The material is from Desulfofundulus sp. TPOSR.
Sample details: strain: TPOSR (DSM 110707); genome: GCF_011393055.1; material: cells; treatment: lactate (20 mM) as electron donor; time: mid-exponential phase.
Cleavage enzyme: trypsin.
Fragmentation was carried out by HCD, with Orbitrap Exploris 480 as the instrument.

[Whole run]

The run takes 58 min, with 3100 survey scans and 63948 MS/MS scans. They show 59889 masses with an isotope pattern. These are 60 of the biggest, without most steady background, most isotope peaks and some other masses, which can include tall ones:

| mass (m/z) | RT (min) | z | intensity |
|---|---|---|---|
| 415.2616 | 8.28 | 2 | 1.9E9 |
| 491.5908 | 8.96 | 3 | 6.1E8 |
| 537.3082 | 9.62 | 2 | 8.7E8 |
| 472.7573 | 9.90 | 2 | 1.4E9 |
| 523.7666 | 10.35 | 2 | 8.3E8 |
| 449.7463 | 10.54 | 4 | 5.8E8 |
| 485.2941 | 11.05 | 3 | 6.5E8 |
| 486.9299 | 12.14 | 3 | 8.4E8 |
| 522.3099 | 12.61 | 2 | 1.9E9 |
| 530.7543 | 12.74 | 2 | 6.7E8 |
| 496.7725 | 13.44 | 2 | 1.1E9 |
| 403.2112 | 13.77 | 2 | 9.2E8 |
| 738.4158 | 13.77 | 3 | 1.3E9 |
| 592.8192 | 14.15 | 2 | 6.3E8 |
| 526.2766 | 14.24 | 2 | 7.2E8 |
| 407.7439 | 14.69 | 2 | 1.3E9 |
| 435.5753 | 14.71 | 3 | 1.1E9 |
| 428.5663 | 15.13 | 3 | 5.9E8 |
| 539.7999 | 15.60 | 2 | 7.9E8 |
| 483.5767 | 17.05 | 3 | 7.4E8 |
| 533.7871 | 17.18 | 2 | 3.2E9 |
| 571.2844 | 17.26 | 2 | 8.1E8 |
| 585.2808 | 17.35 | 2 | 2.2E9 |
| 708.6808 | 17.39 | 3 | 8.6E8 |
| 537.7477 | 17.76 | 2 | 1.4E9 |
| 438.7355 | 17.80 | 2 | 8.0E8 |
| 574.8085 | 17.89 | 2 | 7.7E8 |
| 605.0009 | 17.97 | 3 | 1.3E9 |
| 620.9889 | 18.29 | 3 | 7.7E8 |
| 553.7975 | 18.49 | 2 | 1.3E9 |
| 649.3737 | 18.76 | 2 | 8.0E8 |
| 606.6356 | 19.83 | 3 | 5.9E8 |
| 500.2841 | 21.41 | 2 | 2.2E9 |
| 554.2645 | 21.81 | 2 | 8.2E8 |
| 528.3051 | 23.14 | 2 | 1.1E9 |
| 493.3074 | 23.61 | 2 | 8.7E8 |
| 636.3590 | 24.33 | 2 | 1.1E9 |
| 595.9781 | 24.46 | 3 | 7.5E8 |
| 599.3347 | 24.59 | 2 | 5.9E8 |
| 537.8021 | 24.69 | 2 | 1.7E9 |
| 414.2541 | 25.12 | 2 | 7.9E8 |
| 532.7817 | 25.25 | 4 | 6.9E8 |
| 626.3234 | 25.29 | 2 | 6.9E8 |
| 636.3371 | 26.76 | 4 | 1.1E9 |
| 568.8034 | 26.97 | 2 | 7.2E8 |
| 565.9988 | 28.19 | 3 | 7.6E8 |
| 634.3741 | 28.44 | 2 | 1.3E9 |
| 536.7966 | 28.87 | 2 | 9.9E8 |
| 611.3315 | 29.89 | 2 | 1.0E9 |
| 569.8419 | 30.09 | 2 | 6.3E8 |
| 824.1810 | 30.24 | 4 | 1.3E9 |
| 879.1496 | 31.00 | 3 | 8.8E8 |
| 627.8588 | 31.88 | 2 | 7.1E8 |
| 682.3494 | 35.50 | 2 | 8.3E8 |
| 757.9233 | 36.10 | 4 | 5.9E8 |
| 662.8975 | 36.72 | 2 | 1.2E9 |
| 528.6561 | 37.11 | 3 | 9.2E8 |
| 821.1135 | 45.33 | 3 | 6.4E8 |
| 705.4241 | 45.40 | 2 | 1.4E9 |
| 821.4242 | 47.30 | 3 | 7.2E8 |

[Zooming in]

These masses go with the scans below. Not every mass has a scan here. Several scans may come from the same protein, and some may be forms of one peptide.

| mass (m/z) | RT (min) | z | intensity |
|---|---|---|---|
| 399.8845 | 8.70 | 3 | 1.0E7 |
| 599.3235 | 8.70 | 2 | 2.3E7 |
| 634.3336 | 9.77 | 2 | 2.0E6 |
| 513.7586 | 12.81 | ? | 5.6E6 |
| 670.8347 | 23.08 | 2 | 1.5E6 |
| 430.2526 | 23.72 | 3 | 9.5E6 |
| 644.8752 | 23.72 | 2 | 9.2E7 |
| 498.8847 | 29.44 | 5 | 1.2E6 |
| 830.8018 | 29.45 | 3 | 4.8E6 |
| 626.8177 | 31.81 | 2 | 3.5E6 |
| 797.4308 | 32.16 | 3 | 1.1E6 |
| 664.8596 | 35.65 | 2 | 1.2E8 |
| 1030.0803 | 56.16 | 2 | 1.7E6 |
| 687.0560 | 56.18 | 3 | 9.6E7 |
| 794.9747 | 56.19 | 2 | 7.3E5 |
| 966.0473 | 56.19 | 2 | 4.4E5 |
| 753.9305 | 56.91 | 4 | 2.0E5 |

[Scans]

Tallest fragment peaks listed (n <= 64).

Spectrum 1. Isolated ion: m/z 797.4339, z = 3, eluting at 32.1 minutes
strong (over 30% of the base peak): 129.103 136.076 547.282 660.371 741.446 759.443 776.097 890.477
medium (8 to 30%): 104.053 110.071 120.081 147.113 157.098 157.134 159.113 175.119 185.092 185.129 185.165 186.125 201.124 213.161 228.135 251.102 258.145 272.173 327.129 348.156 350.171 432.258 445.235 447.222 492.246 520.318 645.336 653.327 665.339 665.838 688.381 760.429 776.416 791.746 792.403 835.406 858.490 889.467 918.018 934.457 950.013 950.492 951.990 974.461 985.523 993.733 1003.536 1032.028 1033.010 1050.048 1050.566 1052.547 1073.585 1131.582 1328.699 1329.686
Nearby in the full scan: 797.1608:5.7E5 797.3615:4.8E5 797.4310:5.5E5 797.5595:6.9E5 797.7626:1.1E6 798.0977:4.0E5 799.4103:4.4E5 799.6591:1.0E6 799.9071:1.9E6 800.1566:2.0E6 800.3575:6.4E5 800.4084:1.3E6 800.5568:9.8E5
Call: KYEAPM[Oxidation]VVKGADLNGLAELVEK [0.99]
Source protein: CO-methylating acetyl-CoA synthase corrinoid iron-sulfur protein large subunit (SAMN02745219_00979, A0A1M6DNA6, Desulfofundulus thermosubterraneus)
Ions assigned:
y1-H2O	129.103
Y immonium	136.076
y18++	950.013
p-NH3+++	791.746
y13	1328.699
y1	147.113
y8	858.490
M immonium	104.053
b7	835.406
b12++	653.327
y21++	1131.582
b4	492.246
y18-CH4SO++	918.018
b8	934.457
y6	688.381
y19++	985.523
y20++	1050.048
y2-H2O	258.145
b18++	951.990

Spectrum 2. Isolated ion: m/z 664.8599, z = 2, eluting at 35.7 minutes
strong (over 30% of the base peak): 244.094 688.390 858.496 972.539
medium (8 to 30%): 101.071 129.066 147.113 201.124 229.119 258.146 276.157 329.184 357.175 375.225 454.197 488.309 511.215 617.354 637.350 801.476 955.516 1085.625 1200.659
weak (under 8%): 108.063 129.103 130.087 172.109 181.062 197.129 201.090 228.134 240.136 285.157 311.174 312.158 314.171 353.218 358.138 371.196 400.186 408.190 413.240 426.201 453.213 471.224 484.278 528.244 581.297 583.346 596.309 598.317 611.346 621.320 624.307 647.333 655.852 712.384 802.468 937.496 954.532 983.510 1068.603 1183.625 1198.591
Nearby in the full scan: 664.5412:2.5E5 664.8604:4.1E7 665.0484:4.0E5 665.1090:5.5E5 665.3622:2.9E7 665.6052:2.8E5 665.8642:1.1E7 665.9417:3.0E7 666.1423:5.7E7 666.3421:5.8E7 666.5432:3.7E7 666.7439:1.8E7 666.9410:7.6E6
Against scan 1, the neutral mass is about 1061.57 Da lighter. Recurring here: scan 1's y1, y6 and y8.
Call: GADLNGLAELVEK [0.99]
Source protein: CO-methylating acetyl-CoA synthase corrinoid iron-sulfur protein large subunit (SAMN02745219_00979, A0A1M6DNA6, Desulfofundulus thermosubterraneus)
Ions assigned:
y9	972.539
b3	244.094
y8	858.496
y6	688.390
b2	129.066
a4	329.184
int. DL-CO	201.124
y5	617.354
y2	276.157
y4	488.309
y9-NH3	955.516
y7	801.476
y3	375.225
a2	101.071
b6-NH3	511.215
y2-H2O	258.146
y10	1085.625
b5-NH3	454.197
b4	357.175
y1	147.113
y11	1200.659
int. DL	229.119
int. LAE	314.171
y1-H2O	129.103
y10-NH3	1068.603
int. LNG	285.157
y11-NH3	1183.625
b7-NH3	624.307
y1-NH3	130.087
b5	471.224
int. GLAE	371.196
int. DLNG	400.186
p-H2O++	655.852
int. AELV	413.240
b6	528.244
int. LN	228.134
y9-H2O	954.532
b5-H2O	453.213
int. AE	201.090

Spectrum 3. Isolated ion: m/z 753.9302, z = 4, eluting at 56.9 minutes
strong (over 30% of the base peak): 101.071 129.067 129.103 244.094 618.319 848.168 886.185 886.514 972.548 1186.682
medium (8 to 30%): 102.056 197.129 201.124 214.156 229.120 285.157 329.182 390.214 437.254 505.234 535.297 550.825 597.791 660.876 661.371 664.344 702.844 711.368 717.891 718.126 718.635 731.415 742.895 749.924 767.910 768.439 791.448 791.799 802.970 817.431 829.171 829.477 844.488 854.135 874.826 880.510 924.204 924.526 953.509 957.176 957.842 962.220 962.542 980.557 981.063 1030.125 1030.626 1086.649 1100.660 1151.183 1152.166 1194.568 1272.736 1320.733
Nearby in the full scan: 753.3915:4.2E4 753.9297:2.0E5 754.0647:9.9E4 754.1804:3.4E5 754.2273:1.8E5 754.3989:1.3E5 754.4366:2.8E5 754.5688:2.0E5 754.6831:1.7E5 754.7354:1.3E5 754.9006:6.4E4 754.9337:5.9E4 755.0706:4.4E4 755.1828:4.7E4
Call: GADLNGLAELVEKVVALGYKQLILDSGAR [0.99]
Source protein: CO-methylating acetyl-CoA synthase corrinoid iron-sulfur protein large subunit (SAMN02745219_00979, A0A1M6DNA6, Desulfofundulus thermosubterraneus)
Ions assigned:
y25+++ isotope	886.514
y24+++	848.168
b3	244.094
y25+++	886.185
a2	101.071
b2	129.067
y9	972.548
y6	618.319
y22++	1186.682
y4	390.214
y18++ isotope	981.063
y8	844.488
y5	505.234
y7	731.415
y21++	1151.183
y19++ isotope	1030.626
int. DL-CO	201.124
y22+++	791.448
y27+++	962.220
y20++	1086.649
y12	1320.733
int. LNG	285.157
y12++ isotope	661.371
y18++	980.557
y12++	660.876
int. DL	229.120
y19++	1030.125
y23+++	829.171
y10	1100.660
E immonium	102.056
y10++	550.825

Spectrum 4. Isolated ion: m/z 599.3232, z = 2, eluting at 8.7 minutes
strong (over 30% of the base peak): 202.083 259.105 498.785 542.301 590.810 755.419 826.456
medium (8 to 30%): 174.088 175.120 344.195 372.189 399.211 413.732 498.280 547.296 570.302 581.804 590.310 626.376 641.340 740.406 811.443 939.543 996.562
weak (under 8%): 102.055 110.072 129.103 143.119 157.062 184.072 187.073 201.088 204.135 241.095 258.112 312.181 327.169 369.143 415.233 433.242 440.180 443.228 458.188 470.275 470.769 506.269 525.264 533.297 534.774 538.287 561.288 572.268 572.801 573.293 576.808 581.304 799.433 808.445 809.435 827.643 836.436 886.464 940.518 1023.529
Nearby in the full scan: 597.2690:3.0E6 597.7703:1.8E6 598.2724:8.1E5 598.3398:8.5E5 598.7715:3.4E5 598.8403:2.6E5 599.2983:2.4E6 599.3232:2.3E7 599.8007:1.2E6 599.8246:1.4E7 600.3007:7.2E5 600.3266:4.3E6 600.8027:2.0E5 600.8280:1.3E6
Call: NSGIAEKVSHR [0.99]
Source protein: CO-methylating acetyl-CoA synthase corrinoid iron-sulfur protein large subunit (SAMN02745219_00979, A0A1M6DNA6, Desulfofundulus thermosubterraneus)
Ions assigned:
y7	826.456
p-NH3++	590.810
b2	202.083
b3	259.105
y9++	498.785
y6	755.419
y10++	542.301
y5	626.376
y9	996.562
y4	498.280
y3	399.211
y1	175.120
y7++	413.732
b4	372.189
a4	344.195
a2	174.088
y8	939.543
y8++	470.275
y2	312.181
int. AE	201.088
b8	799.433
b5	443.228
b3-H2O	241.095
b10	1023.529
b2-H2O	184.072
y10-H2O++	533.297
y7-NH3	809.435
b6	572.268
E immonium	102.055
y7-H2O	808.445
H immonium	110.072
a5	415.233
b9	886.464
Likely interfering peptide: EGAEAVAHGATGK [z=2] - b2 187.073, y2 204.135, b3 258.112, y5 433.242, b5 458.188, y6 570.302, y7 641.340, y8 740.406, y9 811.443

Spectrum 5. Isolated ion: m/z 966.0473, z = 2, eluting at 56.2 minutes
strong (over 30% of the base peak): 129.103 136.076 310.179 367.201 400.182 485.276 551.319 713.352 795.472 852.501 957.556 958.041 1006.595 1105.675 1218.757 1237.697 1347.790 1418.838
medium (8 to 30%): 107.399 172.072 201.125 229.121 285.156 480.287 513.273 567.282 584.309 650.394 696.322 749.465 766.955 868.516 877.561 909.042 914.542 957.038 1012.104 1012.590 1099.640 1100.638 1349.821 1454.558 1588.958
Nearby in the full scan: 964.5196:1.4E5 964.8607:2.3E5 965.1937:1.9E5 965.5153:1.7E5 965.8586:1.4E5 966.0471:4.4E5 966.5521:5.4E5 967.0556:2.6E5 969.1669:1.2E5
Call: DLNGLAELVEKVVALGYK [0.99]
Source protein: CO-methylating acetyl-CoA synthase corrinoid iron-sulfur protein large subunit (SAMN02745219_00979, A0A1M6DNA6, Desulfofundulus thermosubterraneus)
Ions assigned:
b4	400.182
y13	1418.838
y12	1347.790
y11	1218.757
y9	1006.595
y10	1105.675
y3	367.201
y1-H2O	129.103
b7	713.352
y5	551.319
y2	310.179
a5	485.276
p-NH3++	957.556
Y immonium	136.076
y8	877.561
b2	229.121
y4	480.287
p-H2O++	957.038
y6	650.394
int. LNG	285.156
a2	201.125
y15	1588.958
b7-NH3	696.322
b6	584.309
b5	513.273
y7	749.465
b6-NH3	567.282
int. NG	172.072

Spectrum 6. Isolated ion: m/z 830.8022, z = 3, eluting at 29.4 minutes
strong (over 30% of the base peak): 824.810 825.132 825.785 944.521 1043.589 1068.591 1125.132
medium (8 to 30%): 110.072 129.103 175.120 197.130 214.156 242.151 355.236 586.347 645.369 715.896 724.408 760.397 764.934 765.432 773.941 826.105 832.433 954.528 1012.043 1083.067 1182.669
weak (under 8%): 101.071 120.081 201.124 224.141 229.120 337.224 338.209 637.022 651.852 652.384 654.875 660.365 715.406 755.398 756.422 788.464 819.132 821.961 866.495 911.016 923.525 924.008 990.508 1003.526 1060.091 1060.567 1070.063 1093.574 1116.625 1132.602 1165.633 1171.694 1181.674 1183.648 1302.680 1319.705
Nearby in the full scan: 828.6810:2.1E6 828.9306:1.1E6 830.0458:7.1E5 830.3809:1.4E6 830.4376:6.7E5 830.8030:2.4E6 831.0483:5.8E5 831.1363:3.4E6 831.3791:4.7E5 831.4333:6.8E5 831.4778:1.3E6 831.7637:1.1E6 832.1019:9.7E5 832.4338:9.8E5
Call: QLILDSGAREVHKVLADQTQIR [0.99]
Source protein: CO-methylating acetyl-CoA synthase corrinoid iron-sulfur protein large subunit (SAMN02745219_00979, A0A1M6DNA6, Desulfofundulus thermosubterraneus)
Ions assigned:
p-NH3+++	825.132
y8	944.521
p-H2O+++	824.810
y19++	1068.591
y20++	1125.132
y9	1043.589
b2	242.151
b13++	724.408
a2	214.156
b13-NH3++	715.896
b9	954.528
y18++	1012.043
b14++	773.941
y5	645.369
b14-NH3++	765.432
b3	355.236
y6	760.397
y10++	586.347
b11	1182.669
H immonium	110.072
y1	175.120
b14-H2O++	764.934
int. LD-CO	201.124
y10	1171.694
b13-H2O++	715.406
y11++	654.875
b15-NH3++	821.961
b12++	660.365
b2-H2O	224.141
b12	1319.705
a1	101.071
b12-NH3++	651.852
int. LD	229.120
b11-NH3	1165.633
b3-NH3	338.209
b12-NH3	1302.680
b17++	923.525
y21++	1181.674
b3-H2O	337.224
b20-NH3++	1093.574
y18-NH3++	1003.526
y16++	911.016
y20-NH3++	1116.625
y19-NH3++	1060.091

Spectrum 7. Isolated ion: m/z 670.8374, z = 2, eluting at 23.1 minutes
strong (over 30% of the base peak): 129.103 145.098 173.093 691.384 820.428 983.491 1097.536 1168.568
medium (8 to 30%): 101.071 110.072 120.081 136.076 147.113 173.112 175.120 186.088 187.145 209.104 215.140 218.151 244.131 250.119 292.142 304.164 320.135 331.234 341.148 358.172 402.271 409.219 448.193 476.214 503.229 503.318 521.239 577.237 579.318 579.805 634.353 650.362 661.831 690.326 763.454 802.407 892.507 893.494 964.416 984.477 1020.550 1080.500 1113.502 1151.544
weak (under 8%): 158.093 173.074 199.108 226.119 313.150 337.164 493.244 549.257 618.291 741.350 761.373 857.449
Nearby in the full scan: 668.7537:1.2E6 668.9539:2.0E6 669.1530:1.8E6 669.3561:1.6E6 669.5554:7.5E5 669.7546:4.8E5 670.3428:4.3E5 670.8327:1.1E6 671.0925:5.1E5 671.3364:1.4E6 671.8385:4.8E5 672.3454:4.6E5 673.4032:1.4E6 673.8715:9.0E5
Call: TAANYEGMTALAK [0.90]
Source protein: CO-methylating acetyl-CoA synthase corrinoid iron-sulfur protein large subunit (SAMN02745219_00979, A0A1M6DNA6, Desulfofundulus thermosubterraneus)
Ions assigned:
b2	173.093
y7	691.384
a2	145.098
y8	820.428
y9	983.491
y11	1168.568
y10	1097.536
y1-H2O	129.103
b3	244.131
y1	147.113
Y immonium	136.076
p-H2O++	661.831
y2	218.151
int. AN	186.088
y5	503.318
y11-NH3	1151.544
y4	402.271
b4-NH3	341.148
y3	331.234
y8-H2O	802.407
b4	358.172
y6	634.353
b5	521.239
y10-NH3	1080.500
b5-H2O	503.229
a5	493.244
b3-H2O	226.119
int. AN-CO	158.093

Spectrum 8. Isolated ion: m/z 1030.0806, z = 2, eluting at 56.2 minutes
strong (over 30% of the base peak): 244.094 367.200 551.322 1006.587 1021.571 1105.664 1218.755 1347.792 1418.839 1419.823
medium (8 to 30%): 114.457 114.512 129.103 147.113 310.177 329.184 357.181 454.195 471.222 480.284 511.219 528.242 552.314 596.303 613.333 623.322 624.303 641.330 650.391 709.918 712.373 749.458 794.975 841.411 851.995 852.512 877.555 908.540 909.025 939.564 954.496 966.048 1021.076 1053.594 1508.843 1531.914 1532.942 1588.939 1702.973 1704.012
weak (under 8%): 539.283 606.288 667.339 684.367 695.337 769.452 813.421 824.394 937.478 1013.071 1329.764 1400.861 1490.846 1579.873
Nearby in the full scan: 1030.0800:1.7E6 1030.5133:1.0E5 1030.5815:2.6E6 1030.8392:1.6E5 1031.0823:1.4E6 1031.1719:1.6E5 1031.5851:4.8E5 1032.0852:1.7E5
Relative to scan 5, this peptide measures about 128.07 Da heavier. Shared peaks include that scan's y7, y8, y9, y10, y11, y12, y13 and y15. Moved by the same mass: scan 5's b2 to 357.181 (b4 here), b4 to 528.242 (b6 here), b5 to 641.330 (b7 here), b6 to 712.373 (b8 here), b7 to 841.411 (b9 here).
Call: GADLNGLAELVEKVVALGYK [0.99]
Source protein: CO-methylating acetyl-CoA synthase corrinoid iron-sulfur protein large subunit (SAMN02745219_00979, A0A1M6DNA6, Desulfofundulus thermosubterraneus)
Ions assigned:
y13	1418.839
y12	1347.792
p-NH3++	1021.571
y11	1218.755
y3	367.200
y10	1105.664
y5	551.322
y9	1006.587
b3	244.094
y16++	851.995
y6	650.391
b7-NH3	624.303
y15	1588.939
y17++	908.540
y15++	794.975
y16	1702.973
y4	480.284
b6-NH3	511.219
y8	877.555
p-H2O++	1021.076
y7	749.458
y18++	966.048
b6	528.242
b15	1508.843
y1-H2O	129.103
y2	310.177
b7	641.330
b4	357.181
y14	1531.914
b8	712.373
y13++	709.918
a7	613.333
a4	329.184
b5-NH3	454.195
y1	147.113
b9	841.411
b7-H2O	623.322
b10	954.496
b5	471.222
b16	1579.873
b8-NH3	695.337
a8	684.367
b9-NH3	824.394
b10-NH3	937.478
b15-H2O	1490.846

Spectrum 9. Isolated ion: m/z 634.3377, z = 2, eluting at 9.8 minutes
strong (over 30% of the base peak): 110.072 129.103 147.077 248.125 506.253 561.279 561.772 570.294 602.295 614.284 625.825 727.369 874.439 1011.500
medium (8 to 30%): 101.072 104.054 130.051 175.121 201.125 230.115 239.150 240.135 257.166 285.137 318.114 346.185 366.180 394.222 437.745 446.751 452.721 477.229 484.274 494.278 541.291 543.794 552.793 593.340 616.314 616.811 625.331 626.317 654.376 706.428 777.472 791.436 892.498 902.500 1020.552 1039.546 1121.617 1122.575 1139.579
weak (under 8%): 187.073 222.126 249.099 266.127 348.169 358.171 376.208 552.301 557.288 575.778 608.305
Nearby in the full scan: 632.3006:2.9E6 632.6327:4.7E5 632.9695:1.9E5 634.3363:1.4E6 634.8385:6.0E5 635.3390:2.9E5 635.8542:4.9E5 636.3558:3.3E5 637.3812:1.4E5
Call: EVHKVLADQTQ [0.98]
Source protein: CO-methylating acetyl-CoA synthase corrinoid iron-sulfur protein large subunit (SAMN02745219_00979, A0A1M6DNA6, Desulfofundulus thermosubterraneus)
Ions assigned:
y1	147.077
y2	248.125
p-NH3++	625.825
H immonium	110.072
p-H2O++	625.331
b9	1020.552
Q immonium	101.072
b5	593.340
a2	201.125
b6	706.428
b10	1121.617
y1-NH3	130.051
b3	366.180
b8	892.498
b4	494.278
b7	777.472
b8-H2O++	437.745
b8++	446.751
y8	902.500
y2-H2O	230.115
b10-NH3++	552.793
y9	1039.546
b3-H2O	348.169
y3-H2O	358.171
b10-H2O++	552.301

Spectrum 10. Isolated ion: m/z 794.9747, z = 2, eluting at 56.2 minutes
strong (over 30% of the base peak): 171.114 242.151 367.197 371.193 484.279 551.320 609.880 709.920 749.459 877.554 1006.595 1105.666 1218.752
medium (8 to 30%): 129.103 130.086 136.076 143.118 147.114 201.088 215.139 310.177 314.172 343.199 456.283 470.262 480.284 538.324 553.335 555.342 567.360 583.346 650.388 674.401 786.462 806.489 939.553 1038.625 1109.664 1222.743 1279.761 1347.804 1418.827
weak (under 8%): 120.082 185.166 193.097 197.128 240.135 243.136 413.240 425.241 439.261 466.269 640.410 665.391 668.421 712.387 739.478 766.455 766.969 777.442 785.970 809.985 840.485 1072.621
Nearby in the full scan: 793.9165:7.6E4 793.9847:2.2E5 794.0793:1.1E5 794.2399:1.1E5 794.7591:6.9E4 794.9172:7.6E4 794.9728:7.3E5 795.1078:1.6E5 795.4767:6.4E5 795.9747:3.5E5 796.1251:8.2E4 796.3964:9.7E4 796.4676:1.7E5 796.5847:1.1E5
Compared with scan 5, the neutral mass is about 342.15 Da lighter. Recurring here: scan 5's y6, y7, y8, y9, y10, y11, y12 and y13.
Call: GLAELVEKVVALGYK [0.99]
Source protein: CO-methylating acetyl-CoA synthase corrinoid iron-sulfur protein large subunit (SAMN02745219_00979, A0A1M6DNA6, Desulfofundulus thermosubterraneus)
Ions assigned:
y9	1006.595
y10	1105.666
y8	877.554
y11	1218.752
b4	371.193
y13++	709.920
y11++	609.880
y7	749.459
b2	171.114
y3	367.197
b3	242.151
y5	551.320
b5	484.279
a2	143.118
Y immonium	136.076
a5	456.283
y4	480.284
int. AE	201.088
y1	147.114
y6	650.388
y12++	674.401
y12	1347.804
y1-H2O	129.103
b9	939.553
int. LAE	314.172
b6	583.346
a4	343.199
y2	310.177
b10	1038.625
y13	1418.827
b11	1109.664
b13	1279.761
p-NH3++	786.462
y1-NH3	130.086
int. EL-CO	215.139
y10++	553.335
b12	1222.743
p-H2O++	785.970
int. EL	243.136
b7	712.387
y14++	766.455
int. AELV	413.240
b8	840.485
y12-H2O++	665.391
b5-H2O	466.269

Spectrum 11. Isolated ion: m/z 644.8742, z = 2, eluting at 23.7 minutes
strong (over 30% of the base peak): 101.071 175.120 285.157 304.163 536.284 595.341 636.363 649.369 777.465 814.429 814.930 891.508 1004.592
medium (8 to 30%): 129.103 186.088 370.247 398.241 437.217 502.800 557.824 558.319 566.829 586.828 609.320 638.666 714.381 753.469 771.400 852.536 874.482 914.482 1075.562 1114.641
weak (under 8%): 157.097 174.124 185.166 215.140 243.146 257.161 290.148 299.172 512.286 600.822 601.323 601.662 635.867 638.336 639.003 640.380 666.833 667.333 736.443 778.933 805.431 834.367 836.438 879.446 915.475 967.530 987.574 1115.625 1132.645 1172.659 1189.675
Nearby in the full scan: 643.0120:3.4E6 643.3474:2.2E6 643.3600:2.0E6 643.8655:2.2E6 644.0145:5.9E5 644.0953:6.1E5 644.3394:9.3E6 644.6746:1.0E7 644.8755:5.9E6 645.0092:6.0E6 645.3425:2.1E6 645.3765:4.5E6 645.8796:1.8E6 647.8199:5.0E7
Call: VGQINKLVFDR [0.99]
Source protein: CO-methylating acetyl-CoA synthase corrinoid iron-sulfur protein large subunit (SAMN02745219_00979, A0A1M6DNA6, Desulfofundulus thermosubterraneus)
Ions assigned:
y7	891.508
y10++	595.341
b3	285.157
y5	649.369
y1	175.120
p-NH3++	636.363
y8	1004.592
y4	536.284
y6	777.465
Q immonium	101.071
y3	437.217
y9-NH3++	558.319
y9++	566.829
b10++	557.824
b7	753.469
int. GQ	186.088
a2	129.103
y8++	502.800
a4	370.247
b8	852.536
y10-NH3++	586.828
y7-NH3	874.482
b4	398.241
int. NK	243.146
b2	157.097
a3	257.161
y2	290.148
y9-NH3	1115.625
b7-NH3	736.443
y9	1132.645
p-H2O++	635.867
b5	512.286
y8-NH3	987.574
int. GQI	299.172
b6	640.380
y10	1189.675

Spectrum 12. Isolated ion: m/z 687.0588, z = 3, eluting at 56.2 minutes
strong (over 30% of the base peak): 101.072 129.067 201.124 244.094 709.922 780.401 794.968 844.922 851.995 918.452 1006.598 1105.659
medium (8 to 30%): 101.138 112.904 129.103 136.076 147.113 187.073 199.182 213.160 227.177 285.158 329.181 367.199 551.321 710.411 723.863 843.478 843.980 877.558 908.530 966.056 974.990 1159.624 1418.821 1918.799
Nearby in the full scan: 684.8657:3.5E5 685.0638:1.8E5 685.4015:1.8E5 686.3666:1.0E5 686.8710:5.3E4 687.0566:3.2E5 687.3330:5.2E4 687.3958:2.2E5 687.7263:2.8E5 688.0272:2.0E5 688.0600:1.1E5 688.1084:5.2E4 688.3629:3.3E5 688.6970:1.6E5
Same neutral mass as scan 8, at another charge and at about the same time. Recurring here: scan 8's y9, y10, y13, y13++, y15++, y16++, y17++ and y18++.
Call: GADLNGLAELVEKVVALGYK [0.99]
Source protein: CO-methylating acetyl-CoA synthase corrinoid iron-sulfur protein large subunit (SAMN02745219_00979, A0A1M6DNA6, Desulfofundulus thermosubterraneus)
Ions assigned:
b3	244.094
y16++	851.995
y13++	709.922
a2	101.072
b2	129.067
y15++	794.968
y9	1006.598
y10	1105.659
y16-NH3++ isotope	843.980
Y immonium	136.076
y1-H2O	129.103
y17++	908.530
int. LNG	285.158
y18++	966.056
y5	551.321
y16-NH3++	843.478
y1	147.113
y13	1418.821
int. LV	213.160
y8	877.558
y3	367.199
int. AD	187.073

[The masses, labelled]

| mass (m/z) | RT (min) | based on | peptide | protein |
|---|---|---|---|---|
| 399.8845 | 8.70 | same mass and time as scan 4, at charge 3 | NSGIAEKVSHR | CO-methylating acetyl-CoA synthase corrinoid iron-sulfur protein large subunit (A0A1M6DNA6) |
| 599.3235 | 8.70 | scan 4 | NSGIAEKVSHR | CO-methylating acetyl-CoA synthase corrinoid iron-sulfur protein large subunit (A0A1M6DNA6) |
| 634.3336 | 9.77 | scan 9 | EVHKVLADQTQ | CO-methylating acetyl-CoA synthase corrinoid iron-sulfur protein large subunit (A0A1M6DNA6) |
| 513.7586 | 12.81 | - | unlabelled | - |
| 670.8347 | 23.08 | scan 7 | TAANYEGMTALAK | CO-methylating acetyl-CoA synthase corrinoid iron-sulfur protein large subunit (A0A1M6DNA6) |
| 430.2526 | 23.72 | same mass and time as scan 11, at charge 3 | VGQINKLVFDR | CO-methylating acetyl-CoA synthase corrinoid iron-sulfur protein large subunit (A0A1M6DNA6) |
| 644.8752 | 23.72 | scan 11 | VGQINKLVFDR | CO-methylating acetyl-CoA synthase corrinoid iron-sulfur protein large subunit (A0A1M6DNA6) |
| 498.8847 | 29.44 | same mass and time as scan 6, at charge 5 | QLILDSGAREVHKVLADQTQIR | CO-methylating acetyl-CoA synthase corrinoid iron-sulfur protein large subunit (A0A1M6DNA6) |
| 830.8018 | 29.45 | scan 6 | QLILDSGAREVHKVLADQTQIR | CO-methylating acetyl-CoA synthase corrinoid iron-sulfur protein large subunit (A0A1M6DNA6) |
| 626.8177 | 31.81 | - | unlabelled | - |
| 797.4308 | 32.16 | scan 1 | KYEAPM[Oxidation]VVKGADLNGLAELVEK | CO-methylating acetyl-CoA synthase corrinoid iron-sulfur protein large subunit (A0A1M6DNA6) |
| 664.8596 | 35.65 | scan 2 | GADLNGLAELVEK | CO-methylating acetyl-CoA synthase corrinoid iron-sulfur protein large subunit (A0A1M6DNA6) |
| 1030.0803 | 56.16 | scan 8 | GADLNGLAELVEKVVALGYK | CO-methylating acetyl-CoA synthase corrinoid iron-sulfur protein large subunit (A0A1M6DNA6) |
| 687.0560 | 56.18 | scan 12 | GADLNGLAELVEKVVALGYK | CO-methylating acetyl-CoA synthase corrinoid iron-sulfur protein large subunit (A0A1M6DNA6) |
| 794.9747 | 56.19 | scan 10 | GLAELVEKVVALGYK | CO-methylating acetyl-CoA synthase corrinoid iron-sulfur protein large subunit (A0A1M6DNA6) |
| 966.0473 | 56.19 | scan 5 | DLNGLAELVEKVVALGYK | CO-methylating acetyl-CoA synthase corrinoid iron-sulfur protein large subunit (A0A1M6DNA6) |
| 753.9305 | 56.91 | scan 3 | GADLNGLAELVEKVVALGYKQLILDSGAR | CO-methylating acetyl-CoA synthase corrinoid iron-sulfur protein large subunit (A0A1M6DNA6) |

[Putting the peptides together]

- Scans 1, 2, 3, 4, 5, 6, 7, 8, 9, 10, 11 and 12: 11 peptides of CO-methylating acetyl-CoA synthase corrinoid iron-sulfur protein large subunit (SAMN02745219_00979, A0A1M6DNA6, Desulfofundulus thermosubterraneus). These scans cover residues 111-121, 186-249 and 392-402 of its 445 residues.